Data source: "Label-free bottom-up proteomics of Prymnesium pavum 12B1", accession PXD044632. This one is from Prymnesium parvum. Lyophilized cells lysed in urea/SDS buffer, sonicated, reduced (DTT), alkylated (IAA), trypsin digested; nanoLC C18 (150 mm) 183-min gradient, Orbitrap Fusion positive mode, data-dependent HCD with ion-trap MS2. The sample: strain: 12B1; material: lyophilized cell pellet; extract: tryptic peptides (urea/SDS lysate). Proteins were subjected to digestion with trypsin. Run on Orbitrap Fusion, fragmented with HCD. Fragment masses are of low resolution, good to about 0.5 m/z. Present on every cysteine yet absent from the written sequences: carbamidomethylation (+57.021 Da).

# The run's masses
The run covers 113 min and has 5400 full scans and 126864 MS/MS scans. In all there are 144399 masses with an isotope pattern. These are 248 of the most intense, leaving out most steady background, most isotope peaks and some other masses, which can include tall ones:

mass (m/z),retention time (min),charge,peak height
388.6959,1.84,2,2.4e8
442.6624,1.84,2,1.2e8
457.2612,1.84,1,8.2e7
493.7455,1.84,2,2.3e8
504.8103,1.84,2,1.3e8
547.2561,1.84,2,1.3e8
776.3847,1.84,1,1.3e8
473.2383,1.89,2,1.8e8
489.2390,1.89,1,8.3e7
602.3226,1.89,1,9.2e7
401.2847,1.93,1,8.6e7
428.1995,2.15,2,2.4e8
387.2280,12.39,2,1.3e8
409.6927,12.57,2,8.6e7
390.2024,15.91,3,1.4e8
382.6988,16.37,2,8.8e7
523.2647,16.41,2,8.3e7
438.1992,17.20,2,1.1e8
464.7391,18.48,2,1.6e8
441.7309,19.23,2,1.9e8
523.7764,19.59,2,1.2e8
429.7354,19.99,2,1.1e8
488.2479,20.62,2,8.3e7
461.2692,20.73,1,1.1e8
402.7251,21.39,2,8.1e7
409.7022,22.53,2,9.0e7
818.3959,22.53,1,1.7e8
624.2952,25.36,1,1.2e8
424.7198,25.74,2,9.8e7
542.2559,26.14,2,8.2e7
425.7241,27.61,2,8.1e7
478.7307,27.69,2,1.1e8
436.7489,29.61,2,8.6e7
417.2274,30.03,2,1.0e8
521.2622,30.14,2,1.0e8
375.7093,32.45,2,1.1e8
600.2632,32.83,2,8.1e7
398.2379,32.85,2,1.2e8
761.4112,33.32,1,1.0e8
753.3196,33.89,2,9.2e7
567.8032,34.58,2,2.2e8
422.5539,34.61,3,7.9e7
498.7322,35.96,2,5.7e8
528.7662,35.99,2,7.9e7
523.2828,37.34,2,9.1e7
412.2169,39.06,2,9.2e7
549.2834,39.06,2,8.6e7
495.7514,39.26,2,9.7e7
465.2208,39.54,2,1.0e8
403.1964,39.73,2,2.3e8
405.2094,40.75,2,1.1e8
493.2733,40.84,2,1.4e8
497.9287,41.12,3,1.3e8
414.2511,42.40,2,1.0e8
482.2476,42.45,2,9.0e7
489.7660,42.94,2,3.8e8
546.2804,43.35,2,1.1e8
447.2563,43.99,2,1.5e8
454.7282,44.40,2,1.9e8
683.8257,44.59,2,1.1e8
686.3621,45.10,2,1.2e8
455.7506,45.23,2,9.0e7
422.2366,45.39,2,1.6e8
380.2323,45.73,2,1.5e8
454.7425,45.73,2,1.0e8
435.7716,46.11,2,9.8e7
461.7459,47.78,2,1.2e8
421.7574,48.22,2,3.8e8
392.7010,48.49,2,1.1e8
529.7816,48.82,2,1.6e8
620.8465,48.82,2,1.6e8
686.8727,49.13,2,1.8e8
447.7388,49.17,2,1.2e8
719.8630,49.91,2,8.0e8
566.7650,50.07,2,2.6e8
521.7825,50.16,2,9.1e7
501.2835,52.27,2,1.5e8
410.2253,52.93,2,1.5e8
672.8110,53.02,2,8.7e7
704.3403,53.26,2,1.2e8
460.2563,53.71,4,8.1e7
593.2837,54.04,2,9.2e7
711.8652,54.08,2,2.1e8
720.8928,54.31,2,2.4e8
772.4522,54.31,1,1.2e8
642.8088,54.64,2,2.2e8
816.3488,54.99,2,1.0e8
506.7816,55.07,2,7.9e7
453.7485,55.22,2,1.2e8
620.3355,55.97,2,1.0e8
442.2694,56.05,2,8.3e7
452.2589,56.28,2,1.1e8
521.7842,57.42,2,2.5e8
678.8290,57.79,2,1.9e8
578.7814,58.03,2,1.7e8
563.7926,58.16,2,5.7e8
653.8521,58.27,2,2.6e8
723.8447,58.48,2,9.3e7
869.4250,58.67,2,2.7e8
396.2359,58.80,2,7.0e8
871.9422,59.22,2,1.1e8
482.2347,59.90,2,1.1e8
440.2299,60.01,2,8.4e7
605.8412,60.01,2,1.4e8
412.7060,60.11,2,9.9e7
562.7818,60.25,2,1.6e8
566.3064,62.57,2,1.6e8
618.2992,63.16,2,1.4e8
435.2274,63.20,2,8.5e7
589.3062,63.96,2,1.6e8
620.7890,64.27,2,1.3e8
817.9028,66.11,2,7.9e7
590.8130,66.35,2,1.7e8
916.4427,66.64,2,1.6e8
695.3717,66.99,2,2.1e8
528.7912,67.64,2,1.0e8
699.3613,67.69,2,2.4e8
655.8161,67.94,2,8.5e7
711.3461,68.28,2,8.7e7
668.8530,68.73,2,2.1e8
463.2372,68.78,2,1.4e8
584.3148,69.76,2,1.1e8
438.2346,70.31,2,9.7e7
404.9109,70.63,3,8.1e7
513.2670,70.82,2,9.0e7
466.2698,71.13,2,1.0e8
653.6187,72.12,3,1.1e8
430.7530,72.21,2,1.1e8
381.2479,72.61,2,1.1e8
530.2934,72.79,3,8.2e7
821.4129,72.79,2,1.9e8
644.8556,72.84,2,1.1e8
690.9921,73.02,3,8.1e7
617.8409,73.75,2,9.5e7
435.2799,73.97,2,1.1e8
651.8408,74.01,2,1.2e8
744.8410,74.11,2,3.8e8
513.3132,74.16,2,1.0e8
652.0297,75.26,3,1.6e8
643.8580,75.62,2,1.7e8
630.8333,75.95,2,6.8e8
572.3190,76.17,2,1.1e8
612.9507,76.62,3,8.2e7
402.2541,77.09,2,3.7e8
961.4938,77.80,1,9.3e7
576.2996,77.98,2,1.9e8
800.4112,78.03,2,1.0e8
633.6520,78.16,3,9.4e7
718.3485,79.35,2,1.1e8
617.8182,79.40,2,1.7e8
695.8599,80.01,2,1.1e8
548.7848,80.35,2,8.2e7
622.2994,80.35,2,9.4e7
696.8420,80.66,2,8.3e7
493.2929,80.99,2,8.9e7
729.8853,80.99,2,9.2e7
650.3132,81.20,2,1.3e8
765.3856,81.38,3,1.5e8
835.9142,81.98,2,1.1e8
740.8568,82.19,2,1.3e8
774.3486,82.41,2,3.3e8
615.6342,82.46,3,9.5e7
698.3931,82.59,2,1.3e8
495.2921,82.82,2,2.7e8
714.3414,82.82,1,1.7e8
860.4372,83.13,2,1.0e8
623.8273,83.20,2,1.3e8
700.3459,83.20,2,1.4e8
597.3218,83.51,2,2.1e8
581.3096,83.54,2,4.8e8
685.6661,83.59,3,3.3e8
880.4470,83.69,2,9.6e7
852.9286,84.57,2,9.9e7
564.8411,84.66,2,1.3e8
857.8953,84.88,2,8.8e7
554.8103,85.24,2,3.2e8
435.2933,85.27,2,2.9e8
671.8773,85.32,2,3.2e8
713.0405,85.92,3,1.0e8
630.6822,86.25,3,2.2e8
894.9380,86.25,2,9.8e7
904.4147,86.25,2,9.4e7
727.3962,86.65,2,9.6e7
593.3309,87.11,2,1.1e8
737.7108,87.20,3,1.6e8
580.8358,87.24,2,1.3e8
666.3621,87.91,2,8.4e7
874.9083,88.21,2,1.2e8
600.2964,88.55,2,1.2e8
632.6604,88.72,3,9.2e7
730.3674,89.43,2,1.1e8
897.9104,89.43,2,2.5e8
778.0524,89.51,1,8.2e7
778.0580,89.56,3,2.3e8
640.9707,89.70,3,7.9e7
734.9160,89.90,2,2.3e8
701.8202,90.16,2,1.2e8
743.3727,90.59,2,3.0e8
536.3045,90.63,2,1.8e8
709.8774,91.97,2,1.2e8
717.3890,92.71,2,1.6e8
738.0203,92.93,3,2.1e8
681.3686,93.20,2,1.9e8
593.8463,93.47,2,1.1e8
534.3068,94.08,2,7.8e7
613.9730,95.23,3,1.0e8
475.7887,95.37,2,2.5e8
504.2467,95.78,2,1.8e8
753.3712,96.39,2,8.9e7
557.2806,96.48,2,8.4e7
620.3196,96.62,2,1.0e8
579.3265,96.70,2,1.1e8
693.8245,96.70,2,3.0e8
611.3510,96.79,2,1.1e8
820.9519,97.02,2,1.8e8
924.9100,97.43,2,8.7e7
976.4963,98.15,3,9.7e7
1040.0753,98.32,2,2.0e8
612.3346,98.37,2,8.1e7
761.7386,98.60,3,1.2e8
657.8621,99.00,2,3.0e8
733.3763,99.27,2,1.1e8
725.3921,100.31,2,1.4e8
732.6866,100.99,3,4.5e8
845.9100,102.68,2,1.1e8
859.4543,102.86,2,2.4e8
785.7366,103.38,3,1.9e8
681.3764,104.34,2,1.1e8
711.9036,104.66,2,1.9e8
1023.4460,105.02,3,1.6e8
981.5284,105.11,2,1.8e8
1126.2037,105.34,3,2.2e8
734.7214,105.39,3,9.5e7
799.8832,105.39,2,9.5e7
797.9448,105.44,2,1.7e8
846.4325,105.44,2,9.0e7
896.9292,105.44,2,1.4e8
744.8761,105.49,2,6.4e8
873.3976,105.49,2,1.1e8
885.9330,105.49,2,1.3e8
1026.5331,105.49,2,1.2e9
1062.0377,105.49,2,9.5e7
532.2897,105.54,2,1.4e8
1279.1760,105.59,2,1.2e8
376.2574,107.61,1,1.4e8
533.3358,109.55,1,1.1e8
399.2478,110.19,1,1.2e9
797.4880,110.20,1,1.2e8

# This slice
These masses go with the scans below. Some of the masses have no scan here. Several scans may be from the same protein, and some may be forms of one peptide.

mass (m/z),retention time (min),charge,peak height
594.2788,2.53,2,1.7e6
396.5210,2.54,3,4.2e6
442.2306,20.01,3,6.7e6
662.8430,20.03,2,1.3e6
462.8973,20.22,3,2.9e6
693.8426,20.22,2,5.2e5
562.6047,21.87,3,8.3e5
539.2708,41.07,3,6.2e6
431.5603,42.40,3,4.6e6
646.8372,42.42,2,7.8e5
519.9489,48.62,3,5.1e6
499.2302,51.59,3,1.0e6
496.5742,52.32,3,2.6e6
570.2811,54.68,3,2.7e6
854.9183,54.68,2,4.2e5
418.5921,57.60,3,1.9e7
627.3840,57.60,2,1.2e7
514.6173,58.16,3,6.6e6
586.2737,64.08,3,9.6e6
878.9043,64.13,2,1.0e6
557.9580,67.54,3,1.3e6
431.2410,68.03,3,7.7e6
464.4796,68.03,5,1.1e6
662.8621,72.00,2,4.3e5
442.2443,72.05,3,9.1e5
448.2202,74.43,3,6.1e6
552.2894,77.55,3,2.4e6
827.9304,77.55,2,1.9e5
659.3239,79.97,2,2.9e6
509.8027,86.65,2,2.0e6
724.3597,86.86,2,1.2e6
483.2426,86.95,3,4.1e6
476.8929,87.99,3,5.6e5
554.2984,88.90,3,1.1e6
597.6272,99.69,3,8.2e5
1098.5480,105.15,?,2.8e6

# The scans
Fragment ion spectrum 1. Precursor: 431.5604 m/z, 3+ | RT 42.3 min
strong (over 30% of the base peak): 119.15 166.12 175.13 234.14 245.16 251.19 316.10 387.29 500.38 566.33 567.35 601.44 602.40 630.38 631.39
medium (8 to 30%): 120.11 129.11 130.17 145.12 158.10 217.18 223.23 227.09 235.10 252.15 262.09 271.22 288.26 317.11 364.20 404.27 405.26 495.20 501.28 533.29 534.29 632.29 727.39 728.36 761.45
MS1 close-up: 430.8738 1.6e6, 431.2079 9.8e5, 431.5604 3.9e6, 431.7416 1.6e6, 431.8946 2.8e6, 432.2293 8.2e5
Ion assignments:
175.13,y1 +R
404.27,y3 +QT
533.29,y4 +E
630.38,y5 +P
316.10,y5²⁺
727.39,y6 +P
364.20,y6²⁺
251.19,b2 +IH
495.20,b4 +PF
566.33,b5 +A
158.10,y1-NH3
500.38,b9-H2O²⁺
223.23,a2
120.11,immonium F
Assignment: IHPFAPPEQTR
How sure: near certain
From: Glycine cleavage system P protein (AB1Y20_017002, A0AB34I7M3)

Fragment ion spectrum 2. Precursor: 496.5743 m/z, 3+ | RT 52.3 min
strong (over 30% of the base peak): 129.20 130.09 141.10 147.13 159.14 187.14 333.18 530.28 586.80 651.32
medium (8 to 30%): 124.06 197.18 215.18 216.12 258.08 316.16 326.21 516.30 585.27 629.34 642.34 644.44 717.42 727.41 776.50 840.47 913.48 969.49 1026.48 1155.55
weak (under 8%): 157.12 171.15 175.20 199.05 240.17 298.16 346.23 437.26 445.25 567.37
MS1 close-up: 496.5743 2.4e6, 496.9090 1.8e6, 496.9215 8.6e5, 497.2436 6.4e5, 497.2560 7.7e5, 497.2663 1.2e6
Ion assignments:
147.13,y1 +K
333.18,y3 +GE
717.42,y7
437.26,y8²⁺ +R
530.28,y9²⁺ +W
586.80,y10²⁺ +L
651.32,y11²⁺ +E
187.14,b2 +GE
316.16,b3 +E
215.18,b4²⁺ +L
969.49,b8
1155.55,b10 +AD
129.20,y1-H2O
258.08,y2-H2O
642.34,y11-H2O²⁺
298.16,b3-H2O
840.47,a7
159.14,immonium W
Assignment: GEELWRPTADGEK
How sure: near certain
From: Calreticulin (AB1Y20_008697, A0AB34IS83)

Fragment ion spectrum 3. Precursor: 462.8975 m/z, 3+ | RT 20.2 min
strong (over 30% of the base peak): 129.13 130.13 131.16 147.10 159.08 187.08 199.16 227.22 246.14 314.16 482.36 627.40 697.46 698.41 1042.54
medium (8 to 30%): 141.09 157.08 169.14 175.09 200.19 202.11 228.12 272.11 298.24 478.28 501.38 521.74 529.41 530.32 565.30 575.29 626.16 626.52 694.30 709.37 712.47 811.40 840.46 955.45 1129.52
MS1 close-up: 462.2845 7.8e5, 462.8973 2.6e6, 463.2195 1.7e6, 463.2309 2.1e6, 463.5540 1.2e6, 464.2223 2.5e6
Ion assignments:
147.10,y1 +K
246.14,y2 +V
575.29,y5 +TEV
712.47,y6 +H
840.46,y8 +GA
955.45,y9 +D
478.28,y9²⁺
1042.54,y10 +S
1129.52,y11 +S
565.30,y11²⁺
187.08,b2 +VS
129.13,y1-H2O
694.30,y6-H2O
169.14,b2-H2O
159.08,a2
521.74,b11²⁺ or y10²⁺
Assignment: VSASSDGAHTEVVK
How sure: near certain
From: Piwi domain-containing protein (AB1Y20_020427, A0AB34JTE9)

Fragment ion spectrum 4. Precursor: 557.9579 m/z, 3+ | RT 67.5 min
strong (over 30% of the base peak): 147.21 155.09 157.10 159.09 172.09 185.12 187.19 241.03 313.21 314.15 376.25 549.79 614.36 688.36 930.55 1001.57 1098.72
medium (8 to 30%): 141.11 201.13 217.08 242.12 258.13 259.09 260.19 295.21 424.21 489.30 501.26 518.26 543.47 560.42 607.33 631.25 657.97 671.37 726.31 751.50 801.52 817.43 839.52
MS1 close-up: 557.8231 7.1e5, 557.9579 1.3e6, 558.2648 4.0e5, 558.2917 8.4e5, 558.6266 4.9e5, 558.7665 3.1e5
Ion assignments:
147.21,y1 +K
260.19,y2 +L
187.19,y3²⁺ +L
543.47,y5 +GI
614.36,y6 +A
751.50,y7 +H
376.25,y7²⁺
1001.57,y9 +SY
1098.72,y10 +P
549.79,y10²⁺
607.33,y11²⁺ +D
657.97,y12²⁺ +T
172.09,b2 +GN
259.09,b3 +S
671.37,b7
155.09,b2-NH3
501.26,y9²⁺ or y14³⁺
Assignment: GNSVTDPSYHAGILLK
How sure: near certain
From: Piwi domain-containing protein (AB1Y20_020427, A0AB34JTE9)

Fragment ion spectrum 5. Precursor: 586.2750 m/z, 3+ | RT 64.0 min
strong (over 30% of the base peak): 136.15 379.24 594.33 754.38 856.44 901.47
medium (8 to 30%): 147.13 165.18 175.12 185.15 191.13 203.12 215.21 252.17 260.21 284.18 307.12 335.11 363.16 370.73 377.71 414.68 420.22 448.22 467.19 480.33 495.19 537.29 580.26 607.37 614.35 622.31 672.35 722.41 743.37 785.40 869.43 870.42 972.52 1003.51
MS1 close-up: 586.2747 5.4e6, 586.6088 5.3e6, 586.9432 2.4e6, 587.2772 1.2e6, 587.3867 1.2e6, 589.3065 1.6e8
Ion assignments:
147.13,y1 +K
260.21,y2 +I
480.33,y4 +GY
537.29,y5 +G
594.33,y6 +G
754.38,y7 +C
377.71,y7²⁺
901.47,y8 +F
972.52,y9 +A
622.31,b5
785.40,b6 +Y
856.44,b7 +A
1003.51,b8 +F
215.21,a2
580.26,precursor-H2O³⁺
136.15,immonium Y
Assignment: IENHQYAFCGGGYIK
How sure: very likely
From: Calreticulin (AB1Y20_008697, A0AB34IS83)

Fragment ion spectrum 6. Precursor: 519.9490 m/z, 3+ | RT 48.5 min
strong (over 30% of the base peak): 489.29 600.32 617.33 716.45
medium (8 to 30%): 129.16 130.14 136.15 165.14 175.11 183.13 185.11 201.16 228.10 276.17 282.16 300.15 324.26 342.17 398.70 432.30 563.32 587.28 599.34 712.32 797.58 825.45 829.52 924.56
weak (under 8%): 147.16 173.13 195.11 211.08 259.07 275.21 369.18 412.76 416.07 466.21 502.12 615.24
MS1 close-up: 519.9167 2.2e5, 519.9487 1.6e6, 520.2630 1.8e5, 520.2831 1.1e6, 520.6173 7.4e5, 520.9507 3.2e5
Ion assignments:
175.11,y1 +R
432.30,y4 +GSL
489.29,y5 +G
617.33,y6 +Q
716.45,y7 +V
829.52,y8 +L
276.17,b2 +QM(ox)
600.32,y6-NH3
259.07,b2-NH3
712.32,b6-NH3
825.45,b7-NH3
412.76,b7-H2O²⁺
599.34,y6-H2O or b5-NH3
924.56,y9-H2O or b8-NH3
Assignment: QM(ox)DKPILVQGGSLR
How sure: near certain
From: Beta-mannosidase (AB1Y20_017481, A0AB34JNF7)

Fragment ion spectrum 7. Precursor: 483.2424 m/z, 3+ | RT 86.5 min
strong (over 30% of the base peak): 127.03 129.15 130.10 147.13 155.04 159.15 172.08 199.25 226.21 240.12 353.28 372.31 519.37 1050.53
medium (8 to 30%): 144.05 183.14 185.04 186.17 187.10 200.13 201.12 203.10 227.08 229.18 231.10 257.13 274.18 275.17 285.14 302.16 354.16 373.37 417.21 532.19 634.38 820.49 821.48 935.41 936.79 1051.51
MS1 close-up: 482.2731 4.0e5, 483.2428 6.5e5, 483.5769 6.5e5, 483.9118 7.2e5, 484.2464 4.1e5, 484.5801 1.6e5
Ion assignments:
147.13,y1 +K
275.17,y2 +K
372.31,y3 +P
187.10,y3²⁺
519.37,y4 +F
634.38,y5 +D
820.49,y6 +W
274.18,y6³⁺
935.41,y7 +D
1050.53,y8 +D
172.08,b2 +GN
285.14,b3 +L
129.15,y1-H2O
155.04,b2-NH3
144.05,a2
159.15,immonium W
373.37,y3+i
821.48,y6+i
1051.51,y8+i
Assignment: GNLIDDWDFPKK
How sure: near certain
From: Calreticulin (AB1Y20_008697, A0AB34IS83)

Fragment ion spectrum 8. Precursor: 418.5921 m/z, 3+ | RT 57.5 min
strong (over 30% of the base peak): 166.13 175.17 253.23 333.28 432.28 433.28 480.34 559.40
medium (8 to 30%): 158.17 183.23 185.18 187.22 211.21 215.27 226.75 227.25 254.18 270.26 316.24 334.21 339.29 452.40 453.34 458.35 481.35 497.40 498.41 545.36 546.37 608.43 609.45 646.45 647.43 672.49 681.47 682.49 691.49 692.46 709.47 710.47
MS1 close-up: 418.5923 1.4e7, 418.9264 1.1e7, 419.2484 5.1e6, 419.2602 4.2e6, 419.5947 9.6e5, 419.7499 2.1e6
Ion assignments:
175.17,y1 +R
333.28,y3 +GT
432.28,y4 +V
545.36,y5 +L
646.45,y6 +T
270.26,b2 +LR
480.34,b4 +PI
608.43,b5 +Q
709.47,b6 +T
158.17,y1-NH3
316.24,y3-NH3
253.23,b2-NH3
691.49,b6-H2O
339.29,a3
452.40,a4 or b8-H2O²⁺
Assignment: LRPIQTLVGTR
How sure: near certain
From: Beta-mannosidase (AB1Y20_002915, A0AB34JBR4)

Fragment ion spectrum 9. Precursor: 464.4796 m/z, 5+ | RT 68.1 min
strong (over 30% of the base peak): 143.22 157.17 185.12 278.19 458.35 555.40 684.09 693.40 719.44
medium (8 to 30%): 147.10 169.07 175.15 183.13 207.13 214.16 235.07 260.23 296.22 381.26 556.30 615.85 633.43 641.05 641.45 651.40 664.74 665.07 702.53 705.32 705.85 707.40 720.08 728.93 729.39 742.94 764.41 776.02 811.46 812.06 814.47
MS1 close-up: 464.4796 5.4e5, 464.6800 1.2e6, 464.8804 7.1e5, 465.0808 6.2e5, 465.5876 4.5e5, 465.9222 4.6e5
Ion assignments:
147.10,y1 +K
260.23,y2 +I
458.35,y4 +PT
555.40,y5 +P
278.19,y5²⁺
665.07,y19³⁺
143.22,b2 +AA
214.16,b3 +A
651.40,b7
728.93,b15²⁺
764.41,b16²⁺ +A
633.43,b7-H2O
720.08,b15-H2O²⁺
556.30,y5+i
Assignment: AAAIAPRPTAGLLRPAVHPPTIK
How sure: near certain
From: 60S ribosomal protein L13 (AB1Y20_017154, A0AB34IBJ8)

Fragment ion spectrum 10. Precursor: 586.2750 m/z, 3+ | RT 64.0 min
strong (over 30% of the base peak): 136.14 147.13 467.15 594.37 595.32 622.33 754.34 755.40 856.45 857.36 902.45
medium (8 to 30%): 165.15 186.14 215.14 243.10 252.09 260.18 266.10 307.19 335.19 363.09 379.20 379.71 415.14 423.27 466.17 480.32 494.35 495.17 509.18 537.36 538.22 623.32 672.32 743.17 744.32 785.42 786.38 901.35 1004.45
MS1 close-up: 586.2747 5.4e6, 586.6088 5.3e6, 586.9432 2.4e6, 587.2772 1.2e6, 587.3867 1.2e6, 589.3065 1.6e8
The same precursor as scan 5 and at about the same time. Shared peaks include that scan's b7, y1, y2, y4, y5, y6, y7 and y8.
Ion assignments:
147.13,y1 +K
260.18,y2 +I
423.27,y3 +Y
480.32,y4 +G
537.36,y5 +G
594.37,y6 +G
754.34,y7 +C
901.35,y8 +F
243.10,b2 +IE
494.35,b4 +NH
622.33,b5 +Q
785.42,b6 +Y
856.45,b7 +A
215.14,a2
136.14,immonium Y
623.32,b5+i
857.36,b7+i
Assignment: IENHQYAFCGGGYIK
How sure: very likely
From: Calreticulin (AB1Y20_008697, A0AB34IS83)

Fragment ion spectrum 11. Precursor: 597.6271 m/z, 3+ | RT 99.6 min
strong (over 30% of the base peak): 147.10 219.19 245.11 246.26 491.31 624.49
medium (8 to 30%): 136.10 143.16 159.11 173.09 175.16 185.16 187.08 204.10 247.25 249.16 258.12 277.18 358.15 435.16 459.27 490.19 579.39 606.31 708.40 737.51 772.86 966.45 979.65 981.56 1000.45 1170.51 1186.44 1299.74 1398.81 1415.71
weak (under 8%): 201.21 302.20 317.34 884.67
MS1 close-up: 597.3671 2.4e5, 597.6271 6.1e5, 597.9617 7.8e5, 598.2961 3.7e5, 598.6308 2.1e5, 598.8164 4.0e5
Ion assignments:
147.10,y1 +K
246.26,y2 +V
979.65,y7
490.19,y7²⁺
1415.71,y11
772.86,y12²⁺ +E
358.15,b3-H2O
219.19,a2
136.10,immonium Y
159.11,immonium W
Assignment: VFESYADYRDWLVK
How sure: very likely
From: magnesium chelatase (AB1Y20_016567, A0AB34ICV3)

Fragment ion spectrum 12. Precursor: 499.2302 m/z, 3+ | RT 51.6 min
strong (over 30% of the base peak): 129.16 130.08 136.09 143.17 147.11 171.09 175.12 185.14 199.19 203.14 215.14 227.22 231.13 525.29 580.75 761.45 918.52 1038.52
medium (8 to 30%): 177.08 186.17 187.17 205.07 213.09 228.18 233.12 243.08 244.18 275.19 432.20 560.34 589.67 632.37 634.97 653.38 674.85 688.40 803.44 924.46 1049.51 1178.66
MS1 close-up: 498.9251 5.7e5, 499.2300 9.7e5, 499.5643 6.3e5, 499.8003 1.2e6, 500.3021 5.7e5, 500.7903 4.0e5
Ion assignments:
175.12,y1 +R
432.20,y3 +KE
560.34,y4 +Q
688.40,y5 +Q
803.44,y6 +D
918.52,y7 +D
1049.51,y8 +M
525.29,y8²⁺
1178.66,y9 +E
589.67,y9²⁺
674.85,y11²⁺ +GI
205.07,b2 +FG
177.08,a2
Assignment: FGIEMDDQQKER
How sure: near certain
From: Glutathione transferase (AB1Y20_008633, A0AB34IUG0)

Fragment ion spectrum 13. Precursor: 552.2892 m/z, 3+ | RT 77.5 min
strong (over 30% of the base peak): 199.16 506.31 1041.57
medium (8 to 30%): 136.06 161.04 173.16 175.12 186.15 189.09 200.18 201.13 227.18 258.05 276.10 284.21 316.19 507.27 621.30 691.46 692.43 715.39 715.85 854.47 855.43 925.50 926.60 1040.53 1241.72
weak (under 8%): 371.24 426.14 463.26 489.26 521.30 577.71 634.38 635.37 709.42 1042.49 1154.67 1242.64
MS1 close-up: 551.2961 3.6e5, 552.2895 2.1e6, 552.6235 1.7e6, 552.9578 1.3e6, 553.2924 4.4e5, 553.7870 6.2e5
Ion assignments:
175.12,y1 +R
506.31,y4 +PAY
634.38,y5 +K
691.46,y6 +G
854.47,y7 +Y
925.50,y8 +A
463.26,y8²⁺
1040.53,y9 +D
577.71,y10²⁺ +I
621.30,y11²⁺ +S
227.18,b2 +II
284.21,b3 +G
489.26,y4-NH3
199.16,a2
136.06,immonium Y
Assignment: IIGMSIDAYGKPAYR
How sure: near certain
From: Glycine cleavage system P protein (AB1Y20_017002, A0AB34I7M3)

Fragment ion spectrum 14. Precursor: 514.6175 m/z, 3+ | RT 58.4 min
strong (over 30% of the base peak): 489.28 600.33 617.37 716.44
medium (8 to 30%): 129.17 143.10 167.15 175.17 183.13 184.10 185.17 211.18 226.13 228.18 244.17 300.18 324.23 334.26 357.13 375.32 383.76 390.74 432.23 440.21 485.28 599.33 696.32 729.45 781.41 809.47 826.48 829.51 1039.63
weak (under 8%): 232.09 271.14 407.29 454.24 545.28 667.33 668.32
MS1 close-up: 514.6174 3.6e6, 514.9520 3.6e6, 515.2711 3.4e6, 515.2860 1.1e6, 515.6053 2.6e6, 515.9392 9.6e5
Against scan 6, the neutral mass is about 15.99 Da lighter. The peaks in common include scan 6's y1, y4, y5, y6, y7 and y8.
Ion assignments:
175.17,y1 +R
375.32,y3 +SL
432.23,y4 +G
489.28,y5 +G
617.37,y6 +Q
716.44,y7 +V
829.51,y8 +L
1039.63,y10 +PI
600.33,b5
826.48,b7 +IL
271.14,y2-NH3
599.33,y6-H2O
485.28,b4-H2O
696.32,b6-NH3
809.47,b7-NH3
454.24,b8-H2O²⁺
232.09,a2
357.13,b3-H2O or b6²⁺
Assignment: QMDKPILVQGGSLR
How sure: near certain
From: Beta-mannosidase (AB1Y20_017481, A0AB34JNF7)

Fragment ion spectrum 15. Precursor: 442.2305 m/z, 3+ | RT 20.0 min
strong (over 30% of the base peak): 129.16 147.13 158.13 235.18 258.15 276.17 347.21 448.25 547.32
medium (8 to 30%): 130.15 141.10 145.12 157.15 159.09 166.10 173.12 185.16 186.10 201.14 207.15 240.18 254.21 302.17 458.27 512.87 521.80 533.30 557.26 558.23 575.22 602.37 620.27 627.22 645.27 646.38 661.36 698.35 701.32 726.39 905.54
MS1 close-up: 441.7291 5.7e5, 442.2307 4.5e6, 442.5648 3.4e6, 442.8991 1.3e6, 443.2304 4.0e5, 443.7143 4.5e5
Ion assignments:
147.13,y1 +K
276.17,y2 +E
347.21,y3 +A
448.25,y4 +T
547.32,y5 +V
905.54,y9
521.80,y10²⁺ +H
186.10,b2 +NA
129.16,y1-H2O
258.15,y2-H2O
512.87,y10-H2O²⁺
661.36,b7-H2O
158.13,a2
Assignment: NAPHTASVVTAEK
How sure: near certain
From: Glycine cleavage system P protein (AB1Y20_017002, A0AB34I7M3)

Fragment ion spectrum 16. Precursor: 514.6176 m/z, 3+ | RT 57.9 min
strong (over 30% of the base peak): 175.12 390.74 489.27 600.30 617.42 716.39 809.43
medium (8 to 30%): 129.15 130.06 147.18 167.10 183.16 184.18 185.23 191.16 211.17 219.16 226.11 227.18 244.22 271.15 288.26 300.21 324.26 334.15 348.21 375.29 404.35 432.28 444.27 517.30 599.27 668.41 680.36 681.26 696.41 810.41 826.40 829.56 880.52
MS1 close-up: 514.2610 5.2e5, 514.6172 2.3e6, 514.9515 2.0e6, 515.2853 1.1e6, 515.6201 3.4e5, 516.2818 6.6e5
The same precursor as scan 14. The peaks in common include scan 14's b7, y1, y3, y4, y5, y6, y7 and y8.
Ion assignments:
175.12,y1 +R
288.26,y2 +L
375.29,y3 +S
432.28,y4 +G
489.27,y5 +G
617.42,y6 +Q
716.39,y7 +V
829.56,y8 +L
600.30,b5
826.40,b7 +IL
271.15,y2-NH3
696.41,b6-NH3
Assignment: QMDKPILVQGGSLR
How sure: very likely
From: Beta-mannosidase (AB1Y20_017481, A0AB34JNF7)

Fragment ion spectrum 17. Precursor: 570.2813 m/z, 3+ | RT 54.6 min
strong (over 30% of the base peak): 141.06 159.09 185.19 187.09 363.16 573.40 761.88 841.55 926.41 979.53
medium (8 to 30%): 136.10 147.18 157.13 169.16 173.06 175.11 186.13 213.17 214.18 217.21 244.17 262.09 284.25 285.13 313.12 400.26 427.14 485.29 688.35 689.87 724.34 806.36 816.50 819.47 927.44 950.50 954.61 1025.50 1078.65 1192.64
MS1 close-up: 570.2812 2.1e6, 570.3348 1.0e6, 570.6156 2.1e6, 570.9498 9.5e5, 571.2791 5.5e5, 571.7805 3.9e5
Ion assignments:
147.18,y1 +K
262.09,y2 +D
363.16,y3 +T
573.40,y5 +PI
688.35,y6 +D
816.50,y7 +K
979.53,y8 +Y
1078.65,y9 +V
1192.64,y10 +N
689.87,y12²⁺ +SV
761.88,y14²⁺ +GS
819.47,y15²⁺ +D
187.09,b2 +AD
724.34,b14²⁺
169.16,b2-H2O
313.12,b4-H2O
159.09,a2
244.17,b3 or y2-H2O
136.10,immonium Y
Assignment: ADGSSVNVYKDPITDK
How sure: near certain
From: Nicotinamide phosphoribosyltransferase (AB1Y20_012636, A0AB34IL64)

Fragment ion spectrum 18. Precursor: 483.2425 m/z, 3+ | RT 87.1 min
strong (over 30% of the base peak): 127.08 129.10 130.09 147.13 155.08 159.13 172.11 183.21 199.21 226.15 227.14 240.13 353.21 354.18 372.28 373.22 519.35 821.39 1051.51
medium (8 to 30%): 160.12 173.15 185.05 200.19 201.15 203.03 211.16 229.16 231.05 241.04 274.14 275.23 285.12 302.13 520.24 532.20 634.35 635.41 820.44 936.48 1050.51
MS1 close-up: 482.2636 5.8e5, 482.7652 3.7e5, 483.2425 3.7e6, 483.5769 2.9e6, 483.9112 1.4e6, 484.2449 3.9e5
The same precursor as scan 7. Shared peaks include that scan's y1, y2, y3, y4, y5, y6, y6³⁺ and y8.
Ion assignments:
147.13,y1 +K
275.23,y2 +K
372.28,y3 +P
519.35,y4 +F
634.35,y5 +D
820.44,y6 +W
274.14,y6³⁺
1050.51,y8 +DD
172.11,b2 +GN
285.12,b3 +L
129.10,y1-H2O
155.08,b2-NH3
159.13,immonium W
520.24,y4+i
Assignment: GNLIDDWDFPKK
How sure: near certain
From: Calreticulin (AB1Y20_008697, A0AB34IS83)

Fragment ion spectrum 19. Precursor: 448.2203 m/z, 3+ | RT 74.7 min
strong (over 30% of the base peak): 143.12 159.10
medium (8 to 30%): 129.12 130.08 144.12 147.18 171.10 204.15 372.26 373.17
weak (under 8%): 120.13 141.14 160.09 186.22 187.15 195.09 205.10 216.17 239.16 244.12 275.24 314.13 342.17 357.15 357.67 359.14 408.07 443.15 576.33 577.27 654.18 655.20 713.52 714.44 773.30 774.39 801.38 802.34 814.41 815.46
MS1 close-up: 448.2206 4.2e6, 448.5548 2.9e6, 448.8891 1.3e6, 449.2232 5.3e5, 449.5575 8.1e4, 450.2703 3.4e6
Ion assignments:
147.18,y1 +K
204.15,y2 +G
275.24,y3 +A
372.26,y4 +P
576.33,y6 +GF
713.52,y7 +H
357.15,y7²⁺
814.41,y8 +T
171.10,b2 +GL
129.12,y1-H2O
143.12,a2
120.13,immonium F
159.10,immonium W
Assignment: GLDGWTHGFPAGK
How sure: near certain
From: Calreticulin (AB1Y20_008697, A0AB34IS83)

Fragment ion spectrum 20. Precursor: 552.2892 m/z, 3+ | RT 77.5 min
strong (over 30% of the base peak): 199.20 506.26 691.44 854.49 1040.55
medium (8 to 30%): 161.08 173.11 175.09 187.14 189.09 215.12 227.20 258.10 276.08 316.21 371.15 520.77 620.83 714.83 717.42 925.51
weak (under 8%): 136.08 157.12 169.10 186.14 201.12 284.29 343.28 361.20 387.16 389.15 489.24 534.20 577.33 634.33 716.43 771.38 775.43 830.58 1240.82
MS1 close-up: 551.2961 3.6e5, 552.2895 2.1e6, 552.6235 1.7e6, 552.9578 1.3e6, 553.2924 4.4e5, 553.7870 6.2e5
Same precursor as scan 13 and at about the same time. The peaks in common include scan 13's y4, y5, y6, y7, y8, y9, y10²⁺ and y11²⁺.
Ion assignments:
175.09,y1 +R
506.26,y4 +PAY
634.33,y5 +K
691.44,y6 +G
854.49,y7 +Y
925.51,y8 +A
1040.55,y9 +D
520.77,y9²⁺
577.33,y10²⁺ +I
1240.82,y11 +S
620.83,y11²⁺
714.83,y13²⁺ +GM
771.38,y14²⁺ +I
227.20,b2 +II
284.29,b3 +G
157.12,y1-H2O
489.24,y4-NH3
199.20,a2
136.08,immonium Y
Assignment: IIGMSIDAYGKPAYR
How sure: near certain
From: Glycine cleavage system P protein (AB1Y20_017002, A0AB34I7M3)

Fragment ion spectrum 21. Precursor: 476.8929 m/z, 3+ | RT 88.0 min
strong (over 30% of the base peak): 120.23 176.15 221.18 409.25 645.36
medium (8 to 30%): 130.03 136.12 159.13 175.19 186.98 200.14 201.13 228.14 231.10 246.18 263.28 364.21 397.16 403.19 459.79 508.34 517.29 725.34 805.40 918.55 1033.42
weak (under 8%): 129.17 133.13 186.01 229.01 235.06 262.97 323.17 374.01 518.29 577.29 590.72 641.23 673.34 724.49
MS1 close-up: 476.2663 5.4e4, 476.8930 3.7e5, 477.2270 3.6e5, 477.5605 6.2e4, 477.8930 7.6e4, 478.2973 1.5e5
Ion assignments:
175.19,y1 +R
246.18,y2 +A
409.25,y3 +Y
508.34,y4 +V
645.36,y5 +H
323.17,y5²⁺
805.40,y6 +C
403.19,y6²⁺
918.55,y7 +L
459.79,y7²⁺
1033.42,y8 +D
517.29,y8²⁺
590.72,y9²⁺ +F
641.23,y10²⁺ +T
228.14,y2-H2O
231.10,b2-H2O
221.18,a2
120.23,immonium F
136.12,immonium Y
Assignment: FTFDLCHVYAR
How sure: near certain
From: Piwi domain-containing protein (AB1Y20_020427, A0AB34JTE9)

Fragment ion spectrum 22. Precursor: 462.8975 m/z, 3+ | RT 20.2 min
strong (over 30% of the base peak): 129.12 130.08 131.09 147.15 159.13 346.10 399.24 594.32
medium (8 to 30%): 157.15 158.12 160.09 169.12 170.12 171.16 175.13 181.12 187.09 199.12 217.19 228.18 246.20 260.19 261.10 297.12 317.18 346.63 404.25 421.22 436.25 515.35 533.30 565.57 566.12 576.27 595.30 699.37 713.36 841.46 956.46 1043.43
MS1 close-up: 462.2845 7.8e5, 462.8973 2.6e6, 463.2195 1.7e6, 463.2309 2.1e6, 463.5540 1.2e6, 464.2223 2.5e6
The same precursor as scan 3 and at about the same time. The peaks in common include that scan's b2, y1, y2 and y11²⁺.
Ion assignments:
147.15,y1 +K
246.20,y2 +V
421.22,y8²⁺
565.57,y11²⁺ +SSD
187.09,b2 +VS
129.12,y1-H2O
228.18,y2-H2O
169.12,b2-H2O
159.13,a2
317.18,a4
404.25,a5
Assignment: VSASSDGAHTEVVK
How sure: very likely
From: Piwi domain-containing protein (AB1Y20_020427, A0AB34JTE9)

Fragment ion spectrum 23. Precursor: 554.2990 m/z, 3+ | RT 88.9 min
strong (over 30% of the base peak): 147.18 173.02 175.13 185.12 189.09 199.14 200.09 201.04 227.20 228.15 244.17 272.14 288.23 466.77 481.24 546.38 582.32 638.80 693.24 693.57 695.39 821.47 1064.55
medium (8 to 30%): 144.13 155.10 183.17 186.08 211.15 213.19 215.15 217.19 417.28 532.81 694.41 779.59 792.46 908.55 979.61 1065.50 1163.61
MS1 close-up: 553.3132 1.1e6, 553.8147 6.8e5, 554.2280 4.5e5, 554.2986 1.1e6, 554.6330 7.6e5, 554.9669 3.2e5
Ion assignments:
175.13,y1 +R
288.23,y2 +I
417.28,y3 +E
546.38,y4 +E
693.24,y5 +F
821.47,y6 +K
1064.55,y8 +DQ
532.81,y8²⁺
1163.61,y9 +V
582.32,y9²⁺
638.80,y10²⁺ +L
695.39,y11²⁺ +L
173.02,b2 +DG
272.14,b3 +V
155.10,b2-H2O
244.17,a3
1065.50,y8+i
Assignment: DGVLLVDQKFEEIR
How sure: near certain
From: Nicotinamide phosphoribosyltransferase (AB1Y20_012636, A0AB34IL64)

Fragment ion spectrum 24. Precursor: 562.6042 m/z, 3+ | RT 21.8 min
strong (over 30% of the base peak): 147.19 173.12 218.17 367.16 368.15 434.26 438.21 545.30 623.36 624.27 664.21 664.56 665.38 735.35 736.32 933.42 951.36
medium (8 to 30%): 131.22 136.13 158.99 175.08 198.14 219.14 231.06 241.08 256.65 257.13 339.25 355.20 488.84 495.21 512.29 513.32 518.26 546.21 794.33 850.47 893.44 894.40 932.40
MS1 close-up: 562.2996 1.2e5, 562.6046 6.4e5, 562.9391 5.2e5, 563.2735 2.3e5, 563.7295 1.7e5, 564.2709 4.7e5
Ion assignments:
147.19,y1 +K
218.17,y2 +A
434.26,y4 +TD
664.21,y6 +TE
735.35,y7 +A
893.44,y9 +GT
158.99,b2 +AS
367.16,b4 +AH
438.21,b5 +A
495.21,b6 +G
623.36,b7 +Q
736.32,b8 +L
850.47,b10 +GG
951.36,b11 +T
545.30,y5-H2O
932.40,y10-H2O
933.42,b11-H2O or y10-NH3
Assignment: ASAHAGQLGGTATETDAK
How sure: near certain
From: Calponin-homology (CH) domain-containing protein (AB1Y20_010814, A0AB34ISG1)

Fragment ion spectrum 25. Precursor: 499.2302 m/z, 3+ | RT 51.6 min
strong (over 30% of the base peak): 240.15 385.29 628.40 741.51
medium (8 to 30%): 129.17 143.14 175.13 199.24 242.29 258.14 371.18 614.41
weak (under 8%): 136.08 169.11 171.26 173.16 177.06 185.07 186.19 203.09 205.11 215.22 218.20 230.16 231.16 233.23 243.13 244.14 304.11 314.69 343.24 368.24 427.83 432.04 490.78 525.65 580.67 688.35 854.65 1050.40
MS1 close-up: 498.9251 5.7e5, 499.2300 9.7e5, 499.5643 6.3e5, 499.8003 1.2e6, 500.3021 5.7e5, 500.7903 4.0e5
Same precursor as scan 12 and at about the same time. Recurring here: that scan's b2, y1 and y5.
Ion assignments:
175.13,y1 +R
304.11,y2 +E
688.35,y5 +QQK
205.11,b2 +FG
177.06,a2
Assignment: FGIEMDDQQKER
How sure: very likely
From: Glutathione transferase (AB1Y20_008633, A0AB34IUG0)

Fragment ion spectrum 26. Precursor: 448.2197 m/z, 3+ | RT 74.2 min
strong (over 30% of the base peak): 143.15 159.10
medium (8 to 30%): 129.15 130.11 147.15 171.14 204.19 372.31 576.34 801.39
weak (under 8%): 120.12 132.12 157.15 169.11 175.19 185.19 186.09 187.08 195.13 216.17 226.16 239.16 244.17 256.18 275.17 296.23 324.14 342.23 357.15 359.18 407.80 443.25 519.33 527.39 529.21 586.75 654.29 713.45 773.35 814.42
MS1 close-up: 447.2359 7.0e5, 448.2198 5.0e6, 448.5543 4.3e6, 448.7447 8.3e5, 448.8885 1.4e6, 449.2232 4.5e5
Same precursor as scan 19. Shared peaks include scan 19's y1, y2, y3, y4, y6, y7, y7²⁺ and y8.
Ion assignments:
147.15,y1 +K
204.19,y2 +G
275.17,y3 +A
372.31,y4 +P
519.33,y5 +F
576.34,y6 +G
713.45,y7 +H
357.15,y7²⁺
814.42,y8 +T
407.80,y8²⁺
586.75,y11²⁺ +DGW
171.14,b2 +GL
129.15,y1-H2O
143.15,a2
120.12,immonium F
159.10,immonium W
Assignment: GLDGWTHGFPAGK
How sure: near certain
From: Calreticulin (AB1Y20_008697, A0AB34IS83)

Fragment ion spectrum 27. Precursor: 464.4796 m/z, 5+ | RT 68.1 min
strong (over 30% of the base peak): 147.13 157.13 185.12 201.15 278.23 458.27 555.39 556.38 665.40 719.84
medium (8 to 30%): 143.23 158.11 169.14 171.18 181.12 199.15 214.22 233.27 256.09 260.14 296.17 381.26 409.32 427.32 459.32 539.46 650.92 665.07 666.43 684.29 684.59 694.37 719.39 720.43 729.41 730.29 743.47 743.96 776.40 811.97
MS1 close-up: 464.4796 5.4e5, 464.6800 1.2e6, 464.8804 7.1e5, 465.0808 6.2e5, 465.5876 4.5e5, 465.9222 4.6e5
Same precursor as scan 9 and at about the same time. Recurring here: scan 9's b3, b15²⁺, y1, y2, y4, y5, y5²⁺ and y19³⁺.
Ion assignments:
147.13,y1 +K
260.14,y2 +I
181.12,y3²⁺ +T
458.27,y4 +P
555.39,y5 +P
278.23,y5²⁺
665.07,y19³⁺
143.23,b2 +AA
214.22,b3 +A
729.41,b15²⁺
459.32,y4+i
556.38,y5+i
Assignment: AAAIAPRPTAGLLRPAVHPPTIK
How sure: very likely
From: 60S ribosomal protein L13 (AB1Y20_017154, A0AB34IBJ8)

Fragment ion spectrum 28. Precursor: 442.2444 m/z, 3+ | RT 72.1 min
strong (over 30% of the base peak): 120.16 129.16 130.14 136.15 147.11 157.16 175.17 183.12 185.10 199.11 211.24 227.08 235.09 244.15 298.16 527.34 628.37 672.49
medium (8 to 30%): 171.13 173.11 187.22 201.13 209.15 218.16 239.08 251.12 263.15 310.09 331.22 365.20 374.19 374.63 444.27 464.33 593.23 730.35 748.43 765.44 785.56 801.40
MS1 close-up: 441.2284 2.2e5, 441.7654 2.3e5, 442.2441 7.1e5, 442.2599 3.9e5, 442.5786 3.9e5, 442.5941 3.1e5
Ion assignments:
147.11,y1 +K
218.16,y2 +A
365.20,y3 +F
464.33,y4 +V
593.23,y5 +E
730.35,y6 +H
244.15,y6³⁺
801.40,y7 +A
211.24,b2 +IP
298.16,b6²⁺
129.16,y1-H2O
201.13,y2-NH3
183.12,a2
120.16,immonium F
Assignment: IPEALAHEVFAK
How sure: near certain
From: Piwi domain-containing protein (AB1Y20_020427, A0AB34JTE9)

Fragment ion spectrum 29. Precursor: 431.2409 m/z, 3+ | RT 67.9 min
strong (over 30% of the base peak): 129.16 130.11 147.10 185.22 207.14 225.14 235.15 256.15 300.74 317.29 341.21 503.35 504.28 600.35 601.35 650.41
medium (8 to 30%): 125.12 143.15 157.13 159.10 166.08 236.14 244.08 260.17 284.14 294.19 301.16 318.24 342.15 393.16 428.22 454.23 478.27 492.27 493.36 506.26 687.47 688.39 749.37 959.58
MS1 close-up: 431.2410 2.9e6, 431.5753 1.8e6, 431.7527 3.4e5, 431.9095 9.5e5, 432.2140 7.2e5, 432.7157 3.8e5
Ion assignments:
147.10,y1 +K
260.17,y2 +I
317.29,y3 +G
503.35,y4 +W
600.35,y5 +P
300.74,y5²⁺
687.47,y6 +S
492.27,b5
129.16,y1-H2O
294.19,b6-H2O²⁺
393.16,a4
159.10,immonium W
Assignment: VPHSALSPWGIK
How sure: near certain
From: Beta-mannosidase (AB1Y20_002915, A0AB34JBR4)

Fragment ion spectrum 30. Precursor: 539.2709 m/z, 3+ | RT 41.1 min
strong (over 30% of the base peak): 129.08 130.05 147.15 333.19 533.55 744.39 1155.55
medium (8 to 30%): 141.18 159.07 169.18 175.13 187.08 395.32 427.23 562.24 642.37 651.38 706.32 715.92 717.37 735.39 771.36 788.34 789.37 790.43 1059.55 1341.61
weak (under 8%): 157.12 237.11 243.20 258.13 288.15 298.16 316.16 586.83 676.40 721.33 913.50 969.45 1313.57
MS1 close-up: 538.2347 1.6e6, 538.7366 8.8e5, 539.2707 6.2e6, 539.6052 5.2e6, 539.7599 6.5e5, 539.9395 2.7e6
Against scan 2, this peptide measures about 128.09 Da heavier. Recurring here: that scan's y1, y3, y7, y10²⁺ and y11²⁺.
Ion assignments:
147.15,y1 +K
333.19,y3 +GE
717.37,y7
1059.55,y9 +WR
586.83,y10²⁺ +L
651.38,y11²⁺ +E
715.92,y12²⁺ +E
744.39,y13²⁺ +G
129.08,y1-H2O
258.13,y2-H2O
316.16,y3-NH3
169.18,b2-NH3
298.16,b3-NH3
427.23,b4-NH3
642.37,b11²⁺ or y11-H2O²⁺
735.39,b13²⁺ or y13-H2O²⁺
533.55,precursor-H2O³⁺
159.07,immonium W
Assignment: KGEELWRPTADGEK
How sure: near certain
From: Calreticulin (AB1Y20_008697, A0AB34IS83)

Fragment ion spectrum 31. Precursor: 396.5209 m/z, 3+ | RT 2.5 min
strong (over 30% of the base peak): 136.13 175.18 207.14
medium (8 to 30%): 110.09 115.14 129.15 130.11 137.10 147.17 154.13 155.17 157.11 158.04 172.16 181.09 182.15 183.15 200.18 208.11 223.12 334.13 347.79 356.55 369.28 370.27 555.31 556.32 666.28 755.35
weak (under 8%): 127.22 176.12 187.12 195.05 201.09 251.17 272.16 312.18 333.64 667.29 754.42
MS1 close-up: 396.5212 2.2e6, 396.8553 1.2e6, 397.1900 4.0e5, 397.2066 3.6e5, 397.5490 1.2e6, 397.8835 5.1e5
Ion assignments:
175.18,y1 +R
312.18,y2 +H
369.28,y3 +G
555.31,y5 +GE
754.42,y7 +AQ
207.14,a2
110.09,immonium H
136.13,immonium Y
Assignment: AYQAAQGEGHR
How sure: near certain
From: Glycine cleavage system P protein (AB1Y20_017002, A0AB34I7M3)

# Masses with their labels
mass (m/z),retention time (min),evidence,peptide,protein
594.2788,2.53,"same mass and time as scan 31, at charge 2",AYQAAQGEGHR,Glycine cleavage system P protein (A0AB34I7M3)
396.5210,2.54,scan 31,AYQAAQGEGHR,Glycine cleavage system P protein (A0AB34I7M3)
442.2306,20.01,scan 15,NAPHTASVVTAEK,Glycine cleavage system P protein (A0AB34I7M3)
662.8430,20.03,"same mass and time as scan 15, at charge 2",NAPHTASVVTAEK,Glycine cleavage system P protein (A0AB34I7M3)
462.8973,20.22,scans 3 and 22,VSASSDGAHTEVVK,Piwi domain-containing protein (A0AB34JTE9)
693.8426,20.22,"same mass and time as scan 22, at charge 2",VSASSDGAHTEVVK,Piwi domain-containing protein (A0AB34JTE9)
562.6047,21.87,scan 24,ASAHAGQLGGTATETDAK,Calponin-homology (CH) domain-containing protein (A0AB34ISG1)
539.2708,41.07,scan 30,KGEELWRPTADGEK,Calreticulin (A0AB34IS83)
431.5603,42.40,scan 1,IHPFAPPEQTR,Glycine cleavage system P protein (A0AB34I7M3)
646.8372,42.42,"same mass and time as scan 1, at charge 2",IHPFAPPEQTR,Glycine cleavage system P protein (A0AB34I7M3)
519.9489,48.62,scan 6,QM(ox)DKPILVQGGSLR,Beta-mannosidase (A0AB34JNF7)
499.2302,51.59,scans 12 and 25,FGIEMDDQQKER,Glutathione transferase (A0AB34IUG0)
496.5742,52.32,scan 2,GEELWRPTADGEK,Calreticulin (A0AB34IS83)
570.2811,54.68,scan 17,ADGSSVNVYKDPITDK,Nicotinamide phosphoribosyltransferase (A0AB34IL64)
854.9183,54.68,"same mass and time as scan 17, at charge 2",ADGSSVNVYKDPITDK,Nicotinamide phosphoribosyltransferase (A0AB34IL64)
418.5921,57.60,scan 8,LRPIQTLVGTR,Beta-mannosidase (A0AB34JBR4)
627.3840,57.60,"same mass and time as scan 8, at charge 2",LRPIQTLVGTR,Beta-mannosidase (A0AB34JBR4)
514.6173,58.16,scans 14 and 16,QMDKPILVQGGSLR,Beta-mannosidase (A0AB34JNF7)
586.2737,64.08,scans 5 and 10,IENHQYAFCGGGYIK,Calreticulin (A0AB34IS83)
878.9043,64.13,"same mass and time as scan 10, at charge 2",IENHQYAFCGGGYIK,Calreticulin (A0AB34IS83)
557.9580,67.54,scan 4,GNSVTDPSYHAGILLK,Piwi domain-containing protein (A0AB34JTE9)
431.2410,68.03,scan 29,VPHSALSPWGIK,Beta-mannosidase (A0AB34JBR4)
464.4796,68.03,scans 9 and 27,AAAIAPRPTAGLLRPAVHPPTIK,60S ribosomal protein L13 (A0AB34IBJ8)
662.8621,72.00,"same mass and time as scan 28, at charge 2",IPEALAHEVFAK,Piwi domain-containing protein (A0AB34JTE9)
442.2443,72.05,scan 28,IPEALAHEVFAK,Piwi domain-containing protein (A0AB34JTE9)
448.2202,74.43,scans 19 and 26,GLDGWTHGFPAGK,Calreticulin (A0AB34IS83)
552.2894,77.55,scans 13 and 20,IIGMSIDAYGKPAYR,Glycine cleavage system P protein (A0AB34I7M3)
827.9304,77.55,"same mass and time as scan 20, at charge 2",IIGMSIDAYGKPAYR,Glycine cleavage system P protein (A0AB34I7M3)
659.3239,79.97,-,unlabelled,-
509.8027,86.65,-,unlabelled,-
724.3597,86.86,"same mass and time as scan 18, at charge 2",GNLIDDWDFPKK,Calreticulin (A0AB34IS83)
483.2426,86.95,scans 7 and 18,GNLIDDWDFPKK,Calreticulin (A0AB34IS83)
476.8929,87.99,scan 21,FTFDLCHVYAR,Piwi domain-containing protein (A0AB34JTE9)
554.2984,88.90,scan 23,DGVLLVDQKFEEIR,Nicotinamide phosphoribosyltransferase (A0AB34IL64)
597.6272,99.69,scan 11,VFESYADYRDWLVK,magnesium chelatase (A0AB34ICV3)
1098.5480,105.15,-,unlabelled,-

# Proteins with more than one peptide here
- Scans 1, 13, 15, 20 and 31: 4 peptides of Glycine cleavage system P protein (AB1Y20_017002, A0AB34I7M3). These scans cover residues 312-326, 544-554, 596-606 and 909-921 of its 980 residues.
- Scans 2, 5, 7, 10, 18, 19, 26 and 30: 5 peptides of Calreticulin (AB1Y20_008697, A0AB34IS83). These scans cover residues 28-40, 96-110, 196-207 and 343-356 of its 391 residues.
- Scans 3, 4, 21, 22 and 28: 4 peptides of Piwi domain-containing protein (AB1Y20_020427, A0AB34JTE9). These scans cover residues 189-200, 258-271, 708-723 and 960-970 of its 1038 residues.
- Scans 8 and 29: 2 peptides of Beta-mannosidase (AB1Y20_002915, A0AB34JBR4). These scans cover residues 53-64 and 131-141 of its 275 residues.
- Scans 17 and 23: 2 peptides of Nicotinamide phosphoribosyltransferase (AB1Y20_012636, A0AB34IL64). These scans cover residues 406-421 and 461-474 of its 479 residues.